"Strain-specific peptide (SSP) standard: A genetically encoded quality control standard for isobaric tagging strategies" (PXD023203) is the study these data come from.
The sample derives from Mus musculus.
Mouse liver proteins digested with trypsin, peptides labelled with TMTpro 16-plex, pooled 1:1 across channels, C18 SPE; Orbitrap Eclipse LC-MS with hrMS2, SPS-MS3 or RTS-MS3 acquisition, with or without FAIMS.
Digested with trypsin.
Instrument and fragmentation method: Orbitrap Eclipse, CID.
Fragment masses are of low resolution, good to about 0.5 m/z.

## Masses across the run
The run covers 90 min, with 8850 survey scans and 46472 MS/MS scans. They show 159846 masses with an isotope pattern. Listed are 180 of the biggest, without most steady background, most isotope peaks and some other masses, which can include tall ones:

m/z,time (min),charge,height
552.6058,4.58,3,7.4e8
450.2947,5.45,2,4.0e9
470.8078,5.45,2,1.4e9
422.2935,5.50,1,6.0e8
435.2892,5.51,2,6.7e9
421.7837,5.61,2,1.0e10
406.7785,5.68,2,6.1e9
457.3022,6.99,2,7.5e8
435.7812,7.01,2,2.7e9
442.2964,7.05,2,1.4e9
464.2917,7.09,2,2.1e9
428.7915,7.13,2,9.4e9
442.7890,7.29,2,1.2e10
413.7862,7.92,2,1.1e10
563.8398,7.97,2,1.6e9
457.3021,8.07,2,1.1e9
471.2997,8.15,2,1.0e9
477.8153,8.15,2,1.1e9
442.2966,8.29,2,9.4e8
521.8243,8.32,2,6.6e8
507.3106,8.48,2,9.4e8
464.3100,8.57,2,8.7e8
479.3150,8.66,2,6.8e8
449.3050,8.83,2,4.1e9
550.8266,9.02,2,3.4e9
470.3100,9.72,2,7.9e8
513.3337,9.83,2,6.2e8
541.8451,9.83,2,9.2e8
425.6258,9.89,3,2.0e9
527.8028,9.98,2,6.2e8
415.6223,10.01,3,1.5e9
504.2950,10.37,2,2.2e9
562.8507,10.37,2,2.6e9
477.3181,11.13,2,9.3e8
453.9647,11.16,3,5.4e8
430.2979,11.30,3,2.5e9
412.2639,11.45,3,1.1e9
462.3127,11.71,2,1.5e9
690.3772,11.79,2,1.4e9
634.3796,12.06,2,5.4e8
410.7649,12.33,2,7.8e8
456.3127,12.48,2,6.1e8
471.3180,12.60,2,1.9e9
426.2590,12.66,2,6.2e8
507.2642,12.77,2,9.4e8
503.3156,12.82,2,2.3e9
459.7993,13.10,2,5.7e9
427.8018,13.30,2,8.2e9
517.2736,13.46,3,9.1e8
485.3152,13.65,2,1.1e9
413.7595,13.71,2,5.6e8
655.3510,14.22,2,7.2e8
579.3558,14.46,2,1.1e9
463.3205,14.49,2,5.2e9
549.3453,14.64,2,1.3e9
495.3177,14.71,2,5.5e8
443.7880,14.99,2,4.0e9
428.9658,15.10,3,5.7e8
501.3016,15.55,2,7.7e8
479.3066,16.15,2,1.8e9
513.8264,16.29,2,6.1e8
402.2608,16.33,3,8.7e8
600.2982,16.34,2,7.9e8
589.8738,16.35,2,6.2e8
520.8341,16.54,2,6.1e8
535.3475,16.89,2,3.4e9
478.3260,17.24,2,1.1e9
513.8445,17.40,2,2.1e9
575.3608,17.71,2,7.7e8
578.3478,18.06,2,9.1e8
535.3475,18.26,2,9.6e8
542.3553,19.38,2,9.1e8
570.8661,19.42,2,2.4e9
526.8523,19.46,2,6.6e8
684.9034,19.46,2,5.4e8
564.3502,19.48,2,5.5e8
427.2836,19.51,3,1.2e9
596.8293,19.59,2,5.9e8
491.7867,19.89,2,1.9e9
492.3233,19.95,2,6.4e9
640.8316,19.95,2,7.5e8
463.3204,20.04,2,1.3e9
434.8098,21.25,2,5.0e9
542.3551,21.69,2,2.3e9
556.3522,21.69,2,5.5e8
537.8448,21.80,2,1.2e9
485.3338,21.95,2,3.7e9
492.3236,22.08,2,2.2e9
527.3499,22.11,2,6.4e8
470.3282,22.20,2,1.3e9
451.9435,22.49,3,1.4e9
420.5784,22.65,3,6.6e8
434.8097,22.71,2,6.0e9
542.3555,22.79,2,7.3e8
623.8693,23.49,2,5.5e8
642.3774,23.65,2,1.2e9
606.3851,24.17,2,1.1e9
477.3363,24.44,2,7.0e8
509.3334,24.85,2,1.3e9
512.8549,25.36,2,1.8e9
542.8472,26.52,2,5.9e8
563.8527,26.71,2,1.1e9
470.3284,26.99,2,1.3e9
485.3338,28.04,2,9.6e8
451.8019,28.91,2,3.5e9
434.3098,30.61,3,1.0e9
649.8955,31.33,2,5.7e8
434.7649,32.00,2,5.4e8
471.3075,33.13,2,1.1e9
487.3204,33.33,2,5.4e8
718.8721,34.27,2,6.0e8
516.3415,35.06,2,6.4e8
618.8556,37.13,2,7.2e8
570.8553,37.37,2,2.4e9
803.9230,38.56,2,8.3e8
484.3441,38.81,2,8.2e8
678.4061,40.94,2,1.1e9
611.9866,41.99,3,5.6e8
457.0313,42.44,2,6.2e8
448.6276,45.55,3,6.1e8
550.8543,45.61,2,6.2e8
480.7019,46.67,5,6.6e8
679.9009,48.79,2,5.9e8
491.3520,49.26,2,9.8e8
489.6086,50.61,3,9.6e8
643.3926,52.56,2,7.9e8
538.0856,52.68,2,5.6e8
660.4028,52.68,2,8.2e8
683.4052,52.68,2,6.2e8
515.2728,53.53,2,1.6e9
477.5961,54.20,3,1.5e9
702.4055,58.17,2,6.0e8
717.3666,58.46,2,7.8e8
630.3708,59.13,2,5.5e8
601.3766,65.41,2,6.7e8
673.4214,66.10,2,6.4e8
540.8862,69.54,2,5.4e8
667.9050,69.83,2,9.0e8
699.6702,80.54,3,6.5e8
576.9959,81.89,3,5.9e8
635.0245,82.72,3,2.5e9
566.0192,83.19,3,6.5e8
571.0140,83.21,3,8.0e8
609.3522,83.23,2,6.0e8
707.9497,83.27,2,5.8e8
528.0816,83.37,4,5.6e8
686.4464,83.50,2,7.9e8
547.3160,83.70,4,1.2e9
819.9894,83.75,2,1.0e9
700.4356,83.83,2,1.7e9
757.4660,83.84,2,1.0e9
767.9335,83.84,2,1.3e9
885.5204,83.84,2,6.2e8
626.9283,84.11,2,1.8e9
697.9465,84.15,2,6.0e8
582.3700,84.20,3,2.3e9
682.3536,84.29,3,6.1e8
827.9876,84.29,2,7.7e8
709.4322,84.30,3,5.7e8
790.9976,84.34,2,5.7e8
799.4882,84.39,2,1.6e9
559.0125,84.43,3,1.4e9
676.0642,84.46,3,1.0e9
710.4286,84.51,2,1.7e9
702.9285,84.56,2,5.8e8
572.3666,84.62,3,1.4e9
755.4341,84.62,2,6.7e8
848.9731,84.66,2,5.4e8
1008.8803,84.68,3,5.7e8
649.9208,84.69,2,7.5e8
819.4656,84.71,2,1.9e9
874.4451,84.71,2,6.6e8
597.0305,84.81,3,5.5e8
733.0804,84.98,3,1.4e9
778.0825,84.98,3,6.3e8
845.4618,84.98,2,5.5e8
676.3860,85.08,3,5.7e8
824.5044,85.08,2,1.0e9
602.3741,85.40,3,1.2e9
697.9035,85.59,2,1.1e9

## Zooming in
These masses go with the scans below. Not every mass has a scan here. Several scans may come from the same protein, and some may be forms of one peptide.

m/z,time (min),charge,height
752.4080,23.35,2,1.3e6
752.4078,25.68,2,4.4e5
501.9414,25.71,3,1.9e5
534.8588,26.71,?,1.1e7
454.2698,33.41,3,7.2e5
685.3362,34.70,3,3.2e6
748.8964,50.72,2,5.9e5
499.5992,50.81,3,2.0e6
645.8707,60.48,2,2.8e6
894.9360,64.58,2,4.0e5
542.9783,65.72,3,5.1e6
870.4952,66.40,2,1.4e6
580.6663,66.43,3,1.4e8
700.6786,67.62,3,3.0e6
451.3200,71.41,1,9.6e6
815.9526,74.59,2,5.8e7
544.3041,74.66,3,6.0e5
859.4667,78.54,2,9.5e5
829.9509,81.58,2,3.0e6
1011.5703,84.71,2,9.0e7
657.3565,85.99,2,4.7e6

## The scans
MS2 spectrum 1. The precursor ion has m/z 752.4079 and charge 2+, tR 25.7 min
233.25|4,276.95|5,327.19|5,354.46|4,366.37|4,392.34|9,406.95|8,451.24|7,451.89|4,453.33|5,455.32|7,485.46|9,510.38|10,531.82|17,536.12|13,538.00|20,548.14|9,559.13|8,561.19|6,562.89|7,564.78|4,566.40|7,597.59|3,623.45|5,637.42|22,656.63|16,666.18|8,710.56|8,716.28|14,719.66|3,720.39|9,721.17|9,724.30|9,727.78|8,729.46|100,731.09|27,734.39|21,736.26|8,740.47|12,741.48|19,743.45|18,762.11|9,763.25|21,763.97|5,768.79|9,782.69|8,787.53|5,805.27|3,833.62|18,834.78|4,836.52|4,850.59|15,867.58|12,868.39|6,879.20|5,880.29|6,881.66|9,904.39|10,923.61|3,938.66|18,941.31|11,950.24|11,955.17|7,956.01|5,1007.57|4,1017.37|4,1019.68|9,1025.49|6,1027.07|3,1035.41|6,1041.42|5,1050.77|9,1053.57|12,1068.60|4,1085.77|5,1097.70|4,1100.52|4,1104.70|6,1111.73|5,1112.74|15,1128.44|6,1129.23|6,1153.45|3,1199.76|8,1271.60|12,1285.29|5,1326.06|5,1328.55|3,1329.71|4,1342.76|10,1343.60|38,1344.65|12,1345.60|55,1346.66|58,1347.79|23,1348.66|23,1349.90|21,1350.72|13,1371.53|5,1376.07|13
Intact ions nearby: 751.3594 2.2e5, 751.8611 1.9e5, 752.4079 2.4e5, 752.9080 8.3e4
Assigned peaks: b1 (392.34); y4 (485.46); b3 (566.40); b4 (637.42); b5 (734.39); parent-H2O 2+ (743.45); b6 (833.62); b6 M+1 (834.78); y8-NH3 (850.59); y8 (867.58); y8 M+1 (868.39); y9 (938.66); y10-H2O (1007.57); b8 (1019.68); y11 (1112.74); b11 (1329.71)
Top hit: [TMTpro]-SSSAPVAS[Formyl]PNVR (fairly high, 90%)
From: Pyruvate carboxylase, mitochondrial (Pc, Q05920)

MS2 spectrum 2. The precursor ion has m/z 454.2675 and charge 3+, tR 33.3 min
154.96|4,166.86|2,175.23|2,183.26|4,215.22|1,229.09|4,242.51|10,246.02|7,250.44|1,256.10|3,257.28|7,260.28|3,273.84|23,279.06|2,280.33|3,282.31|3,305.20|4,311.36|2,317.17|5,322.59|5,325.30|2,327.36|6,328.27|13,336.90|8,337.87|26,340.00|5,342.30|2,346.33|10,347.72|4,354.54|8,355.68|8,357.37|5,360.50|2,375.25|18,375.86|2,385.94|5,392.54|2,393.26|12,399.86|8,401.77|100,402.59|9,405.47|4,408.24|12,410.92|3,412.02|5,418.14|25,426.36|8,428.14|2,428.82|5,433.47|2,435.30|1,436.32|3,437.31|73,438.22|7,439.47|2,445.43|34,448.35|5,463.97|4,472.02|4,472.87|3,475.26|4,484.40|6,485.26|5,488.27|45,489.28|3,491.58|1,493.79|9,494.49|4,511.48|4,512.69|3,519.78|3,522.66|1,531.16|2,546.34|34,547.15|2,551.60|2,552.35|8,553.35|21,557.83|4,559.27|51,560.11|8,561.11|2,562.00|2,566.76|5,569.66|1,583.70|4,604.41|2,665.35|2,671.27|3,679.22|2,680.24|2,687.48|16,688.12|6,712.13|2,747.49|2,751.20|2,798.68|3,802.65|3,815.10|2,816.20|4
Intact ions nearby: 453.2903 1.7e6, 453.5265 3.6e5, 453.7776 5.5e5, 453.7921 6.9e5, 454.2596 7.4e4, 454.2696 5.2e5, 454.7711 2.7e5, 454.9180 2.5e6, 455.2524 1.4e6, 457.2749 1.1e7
Assigned peaks: b2 2+ (273.84); b3 2+ (337.87); y3 (375.25); b4 2+ (401.77); y7 2+ (408.24); b1 (418.14); b5 2+ (437.31); y4 (488.27); y4 M+1 (489.28); b6 2+ (493.79); b2 (546.34); b2 M+1 (547.15); y5 (559.27); y5 M+1 (560.11); y6 (687.48)
Top hit: [TMTpro]-LQQQALEAR (high, 99%)
From: Large ribosomal subunit protein mL64 (Gadd45gip1, Q9CR59)

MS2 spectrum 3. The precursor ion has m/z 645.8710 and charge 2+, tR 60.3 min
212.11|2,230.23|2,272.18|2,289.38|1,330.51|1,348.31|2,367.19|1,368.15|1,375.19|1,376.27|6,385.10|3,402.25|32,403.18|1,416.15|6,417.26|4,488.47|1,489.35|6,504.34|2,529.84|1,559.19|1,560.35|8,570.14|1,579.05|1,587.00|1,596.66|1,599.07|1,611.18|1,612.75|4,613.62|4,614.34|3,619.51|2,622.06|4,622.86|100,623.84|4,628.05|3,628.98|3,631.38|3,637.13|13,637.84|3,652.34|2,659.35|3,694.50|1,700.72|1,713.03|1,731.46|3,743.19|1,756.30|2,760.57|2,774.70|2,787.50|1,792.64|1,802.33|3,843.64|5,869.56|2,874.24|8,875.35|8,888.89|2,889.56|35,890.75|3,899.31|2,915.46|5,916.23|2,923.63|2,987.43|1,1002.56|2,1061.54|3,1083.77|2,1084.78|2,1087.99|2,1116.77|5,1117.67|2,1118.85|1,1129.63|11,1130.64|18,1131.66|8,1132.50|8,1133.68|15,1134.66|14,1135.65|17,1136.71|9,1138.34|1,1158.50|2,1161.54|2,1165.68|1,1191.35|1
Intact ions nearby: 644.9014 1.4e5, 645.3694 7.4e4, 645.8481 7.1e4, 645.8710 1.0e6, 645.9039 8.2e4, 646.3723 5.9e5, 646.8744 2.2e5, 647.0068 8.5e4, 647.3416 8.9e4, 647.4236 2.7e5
Assigned peaks: b1 (376.27); y3 (402.25); y3 M+1 (403.18); b2 (489.35); b3 (560.35); y5-H2O (614.34); parent-H2O 2+ (637.13); b4 (659.35); y6 (731.46); y7 (802.33); b6 (889.56); b6 M+1 (890.75); y8 (915.46); b7 (1002.56); b8 (1116.77); b8 M+1 (1117.67)
Top hit: [TMTpro]-ALAVS[Formyl]DLNR (fairly high, 90%)
From: Pyruvate carboxylase, mitochondrial (Pc, Q05920)

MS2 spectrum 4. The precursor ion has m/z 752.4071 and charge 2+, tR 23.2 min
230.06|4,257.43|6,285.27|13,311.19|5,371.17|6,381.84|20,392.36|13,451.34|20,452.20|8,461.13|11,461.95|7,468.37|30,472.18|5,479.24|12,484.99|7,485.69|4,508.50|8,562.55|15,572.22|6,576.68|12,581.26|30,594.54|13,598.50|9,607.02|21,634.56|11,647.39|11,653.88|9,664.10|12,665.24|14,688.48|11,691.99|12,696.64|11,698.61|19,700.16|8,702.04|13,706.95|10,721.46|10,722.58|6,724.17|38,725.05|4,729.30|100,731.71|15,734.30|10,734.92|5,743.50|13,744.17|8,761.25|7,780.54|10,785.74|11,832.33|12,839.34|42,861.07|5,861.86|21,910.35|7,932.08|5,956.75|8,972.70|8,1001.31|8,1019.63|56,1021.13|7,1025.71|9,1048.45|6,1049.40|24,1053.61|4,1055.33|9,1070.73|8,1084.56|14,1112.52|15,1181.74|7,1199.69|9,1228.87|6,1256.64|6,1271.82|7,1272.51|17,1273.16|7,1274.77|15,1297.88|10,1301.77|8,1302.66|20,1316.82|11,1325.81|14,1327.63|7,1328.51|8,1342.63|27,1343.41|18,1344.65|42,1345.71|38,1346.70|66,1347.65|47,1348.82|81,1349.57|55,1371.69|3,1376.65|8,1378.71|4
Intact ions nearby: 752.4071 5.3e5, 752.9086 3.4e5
The same precursor as scan 1, but 2 min earlier. A modification may sit on another residue here, which would move the fragments between the two sites. Recurring here: scan 1's b1, b8 and y11.
Assigned peaks: y3-NH3 (371.17); b1 (392.36); a2 (451.34); y4-NH3 (468.37); b2 (479.24); y5 (572.22); b3 (594.54); b4-H2O (647.39); b4 (665.24); a5 (734.30); parent-H2O 2+ (743.50); y8 (839.34); y9 (910.35); b8 (1019.63); y10 (1025.71); y11 (1112.52); a11 (1301.77)
Top hit: [TMTpro]-SSS[Formyl]APVASPNVR (fairly high, 90%)
From: Pyruvate carboxylase, mitochondrial (Pc, Q05920)

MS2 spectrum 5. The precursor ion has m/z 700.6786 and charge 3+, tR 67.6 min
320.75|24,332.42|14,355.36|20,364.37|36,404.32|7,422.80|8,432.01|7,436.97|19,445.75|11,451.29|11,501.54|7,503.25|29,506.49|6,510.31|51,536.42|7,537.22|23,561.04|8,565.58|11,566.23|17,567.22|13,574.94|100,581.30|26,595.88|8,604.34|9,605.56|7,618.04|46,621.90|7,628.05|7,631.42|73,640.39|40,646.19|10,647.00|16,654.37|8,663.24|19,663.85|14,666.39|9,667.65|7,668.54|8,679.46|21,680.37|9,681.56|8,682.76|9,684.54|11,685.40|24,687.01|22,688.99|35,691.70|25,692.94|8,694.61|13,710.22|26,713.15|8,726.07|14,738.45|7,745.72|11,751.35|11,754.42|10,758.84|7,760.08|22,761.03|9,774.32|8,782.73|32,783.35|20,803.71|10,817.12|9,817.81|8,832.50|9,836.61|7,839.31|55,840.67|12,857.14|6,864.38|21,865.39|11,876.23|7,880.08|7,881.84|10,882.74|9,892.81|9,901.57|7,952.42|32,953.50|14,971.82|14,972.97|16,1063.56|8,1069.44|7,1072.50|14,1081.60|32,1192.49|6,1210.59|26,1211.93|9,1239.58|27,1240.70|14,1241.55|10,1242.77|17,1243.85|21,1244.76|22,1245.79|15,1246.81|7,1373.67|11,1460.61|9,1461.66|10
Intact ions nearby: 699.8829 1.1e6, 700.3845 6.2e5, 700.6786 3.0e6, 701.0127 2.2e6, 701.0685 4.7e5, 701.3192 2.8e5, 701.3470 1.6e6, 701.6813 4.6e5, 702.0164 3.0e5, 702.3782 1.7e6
Assigned peaks: b3 2+ (320.75); b4 2+ (364.37); b1 (404.32); b5 2+ (445.75); b2 (503.25); b6 2+ (510.31); b7 2+ (574.94); y4 (581.30); b8 2+ (631.42); b3 (640.39); b9-H2O 2+ or y10 2+ (687.01); y5 (710.22); y6 (839.31); y7 (952.42); y7 M+1 (953.50); y8 (1081.60); y9-H2O (1192.49); y9 (1210.59); y10 (1373.67); y11 (1460.61)
Top hit: [TMTpro]-VVHSYEELEENYT[Formyl]R (fairly high, 85%)
From: Pyruvate carboxylase, mitochondrial (Pc, Q05920)

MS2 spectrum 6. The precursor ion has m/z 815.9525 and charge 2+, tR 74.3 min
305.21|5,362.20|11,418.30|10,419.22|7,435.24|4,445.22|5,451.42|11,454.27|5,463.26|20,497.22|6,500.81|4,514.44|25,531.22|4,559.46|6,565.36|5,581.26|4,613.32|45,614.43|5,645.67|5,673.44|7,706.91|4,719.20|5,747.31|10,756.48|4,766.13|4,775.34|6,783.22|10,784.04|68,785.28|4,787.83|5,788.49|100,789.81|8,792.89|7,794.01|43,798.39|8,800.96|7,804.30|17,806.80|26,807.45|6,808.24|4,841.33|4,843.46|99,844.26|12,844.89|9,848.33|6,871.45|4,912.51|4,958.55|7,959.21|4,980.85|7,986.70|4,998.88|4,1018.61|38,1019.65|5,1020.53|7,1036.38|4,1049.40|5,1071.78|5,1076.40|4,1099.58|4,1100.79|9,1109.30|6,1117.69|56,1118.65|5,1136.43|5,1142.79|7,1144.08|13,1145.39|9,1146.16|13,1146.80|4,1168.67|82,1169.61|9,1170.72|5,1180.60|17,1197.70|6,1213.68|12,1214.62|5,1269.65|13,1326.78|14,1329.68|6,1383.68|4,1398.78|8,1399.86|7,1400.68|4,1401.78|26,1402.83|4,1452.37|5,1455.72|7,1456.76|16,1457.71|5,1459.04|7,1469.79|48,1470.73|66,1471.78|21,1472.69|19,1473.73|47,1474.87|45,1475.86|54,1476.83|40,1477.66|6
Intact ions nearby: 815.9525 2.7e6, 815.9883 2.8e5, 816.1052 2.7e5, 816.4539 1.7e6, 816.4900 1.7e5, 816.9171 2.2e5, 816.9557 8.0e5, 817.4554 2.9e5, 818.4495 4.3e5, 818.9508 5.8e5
Assigned peaks: b1 (362.20); a2 (435.24); b2-H2O (445.22); b2 (463.26); y4-NH3 (497.22); y4 (514.44); y5 (613.32); y5 M+1 (614.43); b4 (673.44); b5 (788.49); parent-H2O 2+ (806.80); y7 (843.46); b6-H2O (871.45); y8 (958.55); b7 (1018.61); b7 M+1 (1019.65); b8-H2O (1099.58); b8 (1117.69); b8 M+1 (1118.65); y10 (1168.67); y10 M+1 (1169.61); y11 (1269.65); b11 (1456.76); b11 M+1 (1457.71)
Top hit: [TMTpro]-GTPLDTEVPLER (high, 99%)
From: Pyruvate carboxylase, mitochondrial (Pc, Q05920)

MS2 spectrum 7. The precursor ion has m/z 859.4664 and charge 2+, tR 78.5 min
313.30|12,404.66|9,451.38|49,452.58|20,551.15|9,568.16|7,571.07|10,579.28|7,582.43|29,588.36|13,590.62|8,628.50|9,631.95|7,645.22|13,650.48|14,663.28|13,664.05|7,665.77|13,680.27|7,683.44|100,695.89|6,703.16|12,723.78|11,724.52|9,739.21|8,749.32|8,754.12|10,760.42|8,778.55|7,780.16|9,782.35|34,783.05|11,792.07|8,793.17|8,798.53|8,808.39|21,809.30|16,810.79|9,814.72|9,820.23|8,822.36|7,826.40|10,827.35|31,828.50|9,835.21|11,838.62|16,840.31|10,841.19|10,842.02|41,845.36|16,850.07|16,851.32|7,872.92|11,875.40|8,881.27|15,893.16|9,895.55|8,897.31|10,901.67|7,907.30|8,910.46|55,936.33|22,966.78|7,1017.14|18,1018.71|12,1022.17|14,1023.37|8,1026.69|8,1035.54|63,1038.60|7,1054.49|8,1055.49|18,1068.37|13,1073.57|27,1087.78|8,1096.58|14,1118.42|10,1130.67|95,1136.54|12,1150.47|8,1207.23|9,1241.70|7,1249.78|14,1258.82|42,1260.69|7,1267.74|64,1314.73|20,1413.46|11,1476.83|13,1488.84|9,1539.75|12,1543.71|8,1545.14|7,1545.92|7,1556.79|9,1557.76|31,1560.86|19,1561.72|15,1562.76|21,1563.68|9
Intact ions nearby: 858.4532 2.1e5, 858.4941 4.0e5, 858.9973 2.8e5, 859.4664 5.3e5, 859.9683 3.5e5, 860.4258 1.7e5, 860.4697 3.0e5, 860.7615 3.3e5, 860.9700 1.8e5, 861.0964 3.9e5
Assigned peaks: b3 (313.30); y1 (451.38); y1 M+1 (452.58); y2 (582.43); b5 (588.36); b6 (645.22); y3 (683.44); y10 2+ (739.21); y4 (782.35); b7 (808.39); y5 (910.46); b8 (936.33); b9 (1035.54); y6 (1073.57); y7 (1130.67); b10 (1136.54); y8-NH3 (1241.70); y8 (1258.82); b11 (1267.74); y10 (1476.83)
Top hit: LQAFQGYQVTMK[TMTpro] (high, 99%)
From: Ornithine transcarbamylase, mitochondrial (Otc, P11725)

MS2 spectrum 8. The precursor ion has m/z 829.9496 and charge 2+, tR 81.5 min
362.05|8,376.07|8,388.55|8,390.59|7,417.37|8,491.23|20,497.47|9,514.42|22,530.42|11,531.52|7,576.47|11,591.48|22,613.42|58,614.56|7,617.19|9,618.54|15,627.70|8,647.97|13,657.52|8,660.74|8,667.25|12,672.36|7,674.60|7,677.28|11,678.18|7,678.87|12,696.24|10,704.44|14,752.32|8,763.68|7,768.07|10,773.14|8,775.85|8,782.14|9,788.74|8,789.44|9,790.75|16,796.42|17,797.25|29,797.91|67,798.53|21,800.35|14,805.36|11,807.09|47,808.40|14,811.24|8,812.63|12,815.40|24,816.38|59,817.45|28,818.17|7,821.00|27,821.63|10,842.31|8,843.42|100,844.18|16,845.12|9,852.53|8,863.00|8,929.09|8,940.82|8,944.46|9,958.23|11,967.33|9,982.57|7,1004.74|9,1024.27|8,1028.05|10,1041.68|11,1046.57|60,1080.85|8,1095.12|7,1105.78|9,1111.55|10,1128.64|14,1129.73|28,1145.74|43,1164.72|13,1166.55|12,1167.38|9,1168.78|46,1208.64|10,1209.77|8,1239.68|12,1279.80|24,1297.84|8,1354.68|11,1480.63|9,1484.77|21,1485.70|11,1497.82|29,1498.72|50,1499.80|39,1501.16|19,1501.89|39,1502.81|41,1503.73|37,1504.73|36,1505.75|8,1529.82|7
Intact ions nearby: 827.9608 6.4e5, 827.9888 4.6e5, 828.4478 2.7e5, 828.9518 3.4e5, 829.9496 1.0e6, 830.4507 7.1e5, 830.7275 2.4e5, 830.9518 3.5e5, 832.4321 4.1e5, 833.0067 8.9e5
Compared with scan 6, this peptide measures about 27.99 Da heavier. The peaks in common include scan 6's y4, y5, y7 and y10. Shifted by that mass: that scan's b2 to 491.23, b5 to 816.38, b7 to 1046.57, b8 to 1145.74, b11 to 1484.77.
Assigned peaks: y3 (417.37); b2 (491.23); y4 (514.42); y5 (613.42); y5 M+1 (614.56); b5-H2O (798.53); b5 (816.38); b5 M+1 (817.45); parent-H2O 2+ (821.00); y7 (843.42); b7 (1046.57); b8 (1145.74); y10 (1168.78); y11 (1297.84); b11 (1484.77); b11 M+1 (1485.70)
Top hit: [TMTpro]-GT[Formyl]PLDTEVPLER (fairly high, 90%)
From: Pyruvate carboxylase, mitochondrial (Pc, Q05920)

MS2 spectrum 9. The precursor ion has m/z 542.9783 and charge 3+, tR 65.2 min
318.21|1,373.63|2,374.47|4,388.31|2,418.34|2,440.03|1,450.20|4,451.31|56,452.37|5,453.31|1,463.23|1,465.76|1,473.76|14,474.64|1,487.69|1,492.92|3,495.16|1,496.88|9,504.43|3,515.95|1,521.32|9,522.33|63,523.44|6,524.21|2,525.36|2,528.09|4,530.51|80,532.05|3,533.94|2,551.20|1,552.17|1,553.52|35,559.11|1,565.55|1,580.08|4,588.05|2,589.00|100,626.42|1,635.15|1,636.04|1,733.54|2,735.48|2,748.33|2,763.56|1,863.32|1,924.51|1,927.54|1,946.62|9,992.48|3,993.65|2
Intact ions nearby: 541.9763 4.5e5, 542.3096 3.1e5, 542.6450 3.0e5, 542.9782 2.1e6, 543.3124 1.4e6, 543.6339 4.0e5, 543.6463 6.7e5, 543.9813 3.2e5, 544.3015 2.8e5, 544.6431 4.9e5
Assigned peaks: y1 (451.31); y1 M+1 (452.37); b6 2+ (496.88); y2 (522.33); y2 M+1 (523.44); b7 2+ (553.52); b8 2+ (589.00); b6 (992.48); b6 M+1 (993.65)
Top hit: [TMTpro]-QVSEDELAK[TMTpro] (low, 55%); alternatively [TMTpro]-QSDLDT[Formyl]LAK[TMTpro] (very low, 30%); alternatively [TMTpro]-QS[Formyl]DLDTLAK[TMTpro] (very low, 5%)
From: 4930503L19Rik (4930503L19Rik, G8CZ47), if the peptide is right

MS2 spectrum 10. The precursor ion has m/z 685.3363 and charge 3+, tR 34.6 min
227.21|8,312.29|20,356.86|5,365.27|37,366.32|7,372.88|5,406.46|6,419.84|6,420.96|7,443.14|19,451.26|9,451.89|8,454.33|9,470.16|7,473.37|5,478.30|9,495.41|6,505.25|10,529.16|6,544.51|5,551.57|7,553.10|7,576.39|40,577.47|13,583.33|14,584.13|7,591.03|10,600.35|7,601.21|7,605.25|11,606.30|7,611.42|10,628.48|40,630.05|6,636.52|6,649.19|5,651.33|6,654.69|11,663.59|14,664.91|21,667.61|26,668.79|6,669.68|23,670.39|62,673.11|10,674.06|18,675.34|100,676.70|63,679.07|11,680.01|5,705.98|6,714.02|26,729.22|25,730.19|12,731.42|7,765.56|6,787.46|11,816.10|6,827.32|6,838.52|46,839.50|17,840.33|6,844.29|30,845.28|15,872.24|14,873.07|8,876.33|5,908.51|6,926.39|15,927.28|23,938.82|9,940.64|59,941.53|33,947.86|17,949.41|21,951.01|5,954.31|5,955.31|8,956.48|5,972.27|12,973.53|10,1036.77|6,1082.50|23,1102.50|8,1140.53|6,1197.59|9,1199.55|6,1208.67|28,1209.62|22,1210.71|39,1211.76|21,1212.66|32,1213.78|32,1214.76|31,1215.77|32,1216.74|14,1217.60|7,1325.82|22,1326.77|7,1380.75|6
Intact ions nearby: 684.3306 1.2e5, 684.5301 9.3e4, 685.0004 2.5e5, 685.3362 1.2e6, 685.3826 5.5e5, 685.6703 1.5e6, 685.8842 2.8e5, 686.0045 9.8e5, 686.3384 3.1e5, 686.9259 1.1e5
Assigned peaks: y2 (312.29); y6 2+ (365.27); y3 (443.14); b2 (505.25); b3 (576.39); b3 M+1 (577.47); y5 (628.48); b9 2+ (663.59); b4 (675.34); b10 2+ (714.02); y6 (729.22); y6 M+1 (730.19); b5 (838.52); b5 M+1 (839.50); y7 (844.29); y7 M+1 (845.28); b13 2+ (872.24); b14 2+ (940.64); y8 (972.27); b7 (1082.50); b8 (1210.71); b8 M+1 (1211.76); b9 (1325.82); b9 M+1 (1326.77)
Top hit: [TMTpro]-TVAVYS[Formyl]EQDTGQMHR (fairly high, 85%)
From: Pyruvate carboxylase, mitochondrial (Pc, Q05920)

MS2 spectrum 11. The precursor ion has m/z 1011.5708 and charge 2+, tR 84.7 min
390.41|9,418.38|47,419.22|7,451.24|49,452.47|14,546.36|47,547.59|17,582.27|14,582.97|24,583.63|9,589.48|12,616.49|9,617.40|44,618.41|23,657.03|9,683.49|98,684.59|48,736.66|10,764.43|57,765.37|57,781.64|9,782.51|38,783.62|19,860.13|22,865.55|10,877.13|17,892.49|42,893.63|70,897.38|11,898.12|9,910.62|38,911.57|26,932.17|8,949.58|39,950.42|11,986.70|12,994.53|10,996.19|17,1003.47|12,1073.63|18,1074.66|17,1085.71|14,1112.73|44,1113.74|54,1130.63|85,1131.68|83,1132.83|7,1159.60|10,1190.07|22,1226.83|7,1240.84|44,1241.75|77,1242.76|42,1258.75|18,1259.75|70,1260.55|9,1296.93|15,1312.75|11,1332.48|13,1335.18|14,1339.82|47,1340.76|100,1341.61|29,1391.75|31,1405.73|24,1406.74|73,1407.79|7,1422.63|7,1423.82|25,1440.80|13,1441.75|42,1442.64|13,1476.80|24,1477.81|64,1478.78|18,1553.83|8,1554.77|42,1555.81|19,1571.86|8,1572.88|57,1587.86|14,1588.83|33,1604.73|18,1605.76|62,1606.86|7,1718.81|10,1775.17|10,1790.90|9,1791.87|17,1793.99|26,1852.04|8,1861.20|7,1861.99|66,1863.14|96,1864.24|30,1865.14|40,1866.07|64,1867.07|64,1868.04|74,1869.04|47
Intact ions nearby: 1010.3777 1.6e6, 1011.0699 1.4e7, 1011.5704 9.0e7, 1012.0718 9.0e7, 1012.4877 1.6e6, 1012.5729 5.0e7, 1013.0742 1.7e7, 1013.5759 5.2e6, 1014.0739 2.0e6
Against scan 7, this peptide measures about 304.21 Da heavier. Shared peaks include scan 7's y2, y3, y4, y5, y6, y7, y8 and y10. Moved by the same mass: scan 7's b3 to 617.40, b5 to 892.49, b6 to 949.58, b7 to 1112.73, b8 to 1240.84.
Assigned peaks: a1 (390.41); b1 (418.38); b1 M+1 (419.22); y1 (451.24); b2 (546.36); y2 (582.27); a3 (589.48); b3 (617.40); b3 M+1 (618.41); y3 (683.49); y3 M+1 (684.59); b4 (764.43); y4 (782.51); y4 M+1 (783.62); b5 (892.49); y5 (910.62); y5 M+1 (911.57); b6 (949.58); b6 M+1 (950.42); y6 (1073.63); b7 (1112.73); y7 (1130.63); b8 (1240.84); y8 (1258.75); b9 (1339.82); y9 (1405.73); b10-H2O (1422.63); b10-NH3 (1423.82); b10 (1440.80); y10 (1476.80); b11-H2O (1553.83); b11 (1571.86); y11-NH3 (1587.86); y11 (1604.73)
Top hit: [TMTpro]-LQAFQGYQVTMK[TMTpro] (high, 99%)
From: Ornithine transcarbamylase, mitochondrial (Otc, P11725)

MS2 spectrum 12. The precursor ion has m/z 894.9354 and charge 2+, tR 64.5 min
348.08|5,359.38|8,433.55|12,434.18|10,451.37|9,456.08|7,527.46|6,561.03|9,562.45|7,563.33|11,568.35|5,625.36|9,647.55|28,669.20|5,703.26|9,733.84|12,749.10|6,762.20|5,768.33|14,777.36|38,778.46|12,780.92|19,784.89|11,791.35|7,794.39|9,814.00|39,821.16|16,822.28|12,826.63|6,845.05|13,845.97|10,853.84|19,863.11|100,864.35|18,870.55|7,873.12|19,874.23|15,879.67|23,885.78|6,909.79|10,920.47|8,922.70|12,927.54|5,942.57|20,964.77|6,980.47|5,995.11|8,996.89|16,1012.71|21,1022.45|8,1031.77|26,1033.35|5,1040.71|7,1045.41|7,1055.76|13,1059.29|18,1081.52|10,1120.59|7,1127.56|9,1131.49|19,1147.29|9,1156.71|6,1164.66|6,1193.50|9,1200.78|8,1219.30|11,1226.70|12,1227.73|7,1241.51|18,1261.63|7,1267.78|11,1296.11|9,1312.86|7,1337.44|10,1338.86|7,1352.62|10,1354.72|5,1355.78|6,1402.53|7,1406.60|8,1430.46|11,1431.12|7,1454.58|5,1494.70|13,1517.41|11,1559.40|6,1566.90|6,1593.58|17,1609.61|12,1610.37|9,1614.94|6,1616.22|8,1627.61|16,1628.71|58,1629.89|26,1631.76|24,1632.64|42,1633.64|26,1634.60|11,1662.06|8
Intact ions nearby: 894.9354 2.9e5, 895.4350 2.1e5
Assigned peaks: y3 (359.38); b1 (434.18); b2 (563.33); y5 (669.20); y6 (768.33); b4 (777.36); b4 M+1 (778.46); y8 (1012.71); b7 (1120.59); y9 (1127.56); y10 (1226.70); y10 M+1 (1227.73); b8 (1267.78); y11 (1355.78); b11 (1614.94)
Top hit: [TMTpro]-EEVDDEVFYSPR (fairly high, 90%)
From: Ornithine transcarbamylase, mitochondrial (Otc, P11725)

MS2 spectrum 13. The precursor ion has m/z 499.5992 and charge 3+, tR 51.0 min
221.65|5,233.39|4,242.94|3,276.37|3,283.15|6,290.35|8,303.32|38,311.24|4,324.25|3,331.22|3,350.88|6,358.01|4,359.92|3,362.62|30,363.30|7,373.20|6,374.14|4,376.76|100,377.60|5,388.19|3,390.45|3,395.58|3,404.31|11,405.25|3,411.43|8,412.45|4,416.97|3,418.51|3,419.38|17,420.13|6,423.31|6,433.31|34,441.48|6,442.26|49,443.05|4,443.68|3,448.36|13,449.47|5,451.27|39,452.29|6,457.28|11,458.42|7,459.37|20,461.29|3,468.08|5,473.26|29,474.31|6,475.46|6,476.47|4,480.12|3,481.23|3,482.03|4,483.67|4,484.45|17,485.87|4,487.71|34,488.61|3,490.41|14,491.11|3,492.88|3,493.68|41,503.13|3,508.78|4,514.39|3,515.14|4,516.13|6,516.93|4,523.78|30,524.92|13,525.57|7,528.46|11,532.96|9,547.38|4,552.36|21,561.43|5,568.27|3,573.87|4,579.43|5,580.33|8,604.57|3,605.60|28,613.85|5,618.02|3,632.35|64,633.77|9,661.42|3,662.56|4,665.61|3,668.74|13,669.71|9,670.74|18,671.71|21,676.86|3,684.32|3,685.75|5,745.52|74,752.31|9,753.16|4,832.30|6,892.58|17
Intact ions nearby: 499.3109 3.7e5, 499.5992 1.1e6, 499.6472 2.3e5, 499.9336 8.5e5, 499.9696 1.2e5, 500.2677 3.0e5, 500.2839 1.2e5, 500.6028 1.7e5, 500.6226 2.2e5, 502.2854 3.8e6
Assigned peaks: y2 (290.35); b2 2+ (303.32); b3 2+ (376.76); y3 (404.31); y3 M+1 (405.25); b4 2+ (433.31); b1 (442.26); parent-H2O 3+ (493.68); y8 2+ (528.46); b2 (605.60); y5 (632.35); y6 (745.52); b3 (752.31); b3 M+1 (753.16); y7 (892.58)
Top hit: [TMTpro]-HYFIEVNS[Formyl]R (fairly high, 85%)
From: Pyruvate carboxylase, mitochondrial (Pc, Q05920)

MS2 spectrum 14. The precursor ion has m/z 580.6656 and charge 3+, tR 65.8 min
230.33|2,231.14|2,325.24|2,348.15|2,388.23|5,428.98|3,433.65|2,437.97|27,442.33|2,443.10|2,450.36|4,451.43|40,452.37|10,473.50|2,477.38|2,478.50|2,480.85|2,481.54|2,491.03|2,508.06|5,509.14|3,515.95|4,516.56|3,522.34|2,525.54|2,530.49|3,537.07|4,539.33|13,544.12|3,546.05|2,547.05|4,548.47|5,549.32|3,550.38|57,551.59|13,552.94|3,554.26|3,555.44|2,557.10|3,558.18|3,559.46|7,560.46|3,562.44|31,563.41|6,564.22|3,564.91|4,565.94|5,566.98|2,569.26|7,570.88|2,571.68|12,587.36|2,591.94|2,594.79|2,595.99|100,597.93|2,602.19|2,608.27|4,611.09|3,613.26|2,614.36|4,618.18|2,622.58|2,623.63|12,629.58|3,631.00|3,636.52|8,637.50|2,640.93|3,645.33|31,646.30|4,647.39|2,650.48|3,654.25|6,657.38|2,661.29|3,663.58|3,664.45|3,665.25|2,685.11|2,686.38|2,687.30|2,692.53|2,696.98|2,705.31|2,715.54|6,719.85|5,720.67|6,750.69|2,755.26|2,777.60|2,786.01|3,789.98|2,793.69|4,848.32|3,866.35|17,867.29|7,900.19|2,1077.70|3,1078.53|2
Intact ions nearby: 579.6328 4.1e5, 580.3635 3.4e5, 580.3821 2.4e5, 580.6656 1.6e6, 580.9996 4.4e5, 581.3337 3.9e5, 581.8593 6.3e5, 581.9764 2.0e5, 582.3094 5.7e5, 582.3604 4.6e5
Assigned peaks: y5 2+ (437.97); y1 (451.43); y1 M+1 (452.37); b7 2+ (539.33); y2 (550.38); b8 2+ (595.99); b9 2+ or y3-H2O (645.33); b3 (654.25); y3 (663.58); y4 (777.60); b5 (866.35); b5 M+1 (867.29)
Top hit: [TMTpro]-GYEPDPNIVK[TMTpro] (high, 99%)
From: Ornithine transcarbamylase, mitochondrial (Otc, P11725)

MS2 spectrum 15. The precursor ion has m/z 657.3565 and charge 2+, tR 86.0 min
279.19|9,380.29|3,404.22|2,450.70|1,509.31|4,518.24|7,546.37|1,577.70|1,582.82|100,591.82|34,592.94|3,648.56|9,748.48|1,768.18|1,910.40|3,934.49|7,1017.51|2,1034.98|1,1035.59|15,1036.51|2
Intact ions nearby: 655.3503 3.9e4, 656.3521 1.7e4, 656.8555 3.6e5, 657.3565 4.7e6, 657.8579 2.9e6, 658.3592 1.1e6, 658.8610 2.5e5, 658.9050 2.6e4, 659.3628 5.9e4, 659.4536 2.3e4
Assigned peaks: y2 (279.19); y3 (380.29); a3 (518.24); b3 (546.37); parent-H2O 2+ (648.56); b5 (748.48); y8 (910.40); b6 (934.49); b7-H2O (1017.51); b7 (1035.59); b7 M+1 (1036.51)
Top hit: [TMTpro]-VAASDWTFL (high, 99%)
From: Ornithine transcarbamylase, mitochondrial (Otc, P11725)

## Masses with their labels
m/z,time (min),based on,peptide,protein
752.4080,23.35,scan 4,[TMTpro]-SSS[Formyl]APVASPNVR,Pc
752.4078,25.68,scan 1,[TMTpro]-SSSAPVAS[Formyl]PNVR,Pc
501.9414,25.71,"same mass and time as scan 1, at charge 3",[TMTpro]-SSSAPVAS[Formyl]PNVR,Pc
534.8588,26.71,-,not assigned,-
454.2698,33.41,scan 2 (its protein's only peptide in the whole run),[TMTpro]-LQQQALEAR,Gadd45gip1 (rests on one peptide)
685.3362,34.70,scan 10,[TMTpro]-TVAVYS[Formyl]EQDTGQMHR,Pc
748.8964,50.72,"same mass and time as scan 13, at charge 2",[TMTpro]-HYFIEVNS[Formyl]R,Pc
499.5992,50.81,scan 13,[TMTpro]-HYFIEVNS[Formyl]R,Pc
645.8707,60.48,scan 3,[TMTpro]-ALAVS[Formyl]DLNR,Pc
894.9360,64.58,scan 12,[TMTpro]-EEVDDEVFYSPR,Otc
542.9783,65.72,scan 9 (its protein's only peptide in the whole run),[TMTpro]-QVSEDELAK[TMTpro] (uncertain),"4930503L19Rik (G8CZ47), if the peptide is right (rests on one peptide)"
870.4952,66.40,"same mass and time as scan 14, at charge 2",[TMTpro]-GYEPDPNIVK[TMTpro],Otc
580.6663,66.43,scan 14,[TMTpro]-GYEPDPNIVK[TMTpro],Otc
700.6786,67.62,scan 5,[TMTpro]-VVHSYEELEENYT[Formyl]R,Pc
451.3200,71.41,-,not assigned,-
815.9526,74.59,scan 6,[TMTpro]-GTPLDTEVPLER,Pc
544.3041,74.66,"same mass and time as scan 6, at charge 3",[TMTpro]-GTPLDTEVPLER,Pc
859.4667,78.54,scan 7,LQAFQGYQVTMK[TMTpro],Otc
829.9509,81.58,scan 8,[TMTpro]-GT[Formyl]PLDTEVPLER,Pc
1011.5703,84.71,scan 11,[TMTpro]-LQAFQGYQVTMK[TMTpro],Otc
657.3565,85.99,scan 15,[TMTpro]-VAASDWTFL,Otc

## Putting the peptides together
- Scans 1, 3, 4, 5, 6, 8, 10 and 13: 6 peptides of Pyruvate carboxylase, mitochondrial (Pc, Q05920). These scans cover residues 19-30, 63-77, 206-219, 320-328, 819-830 and 1062-1070 of its 1178 residues.
- Scans 7, 11, 12, 14 and 15: 4 peptides of Ornithine transcarbamylase, mitochondrial (Otc, P11725). These scans cover residues 222-231, 278-289, 293-301 and 309-320 of its 354 residues.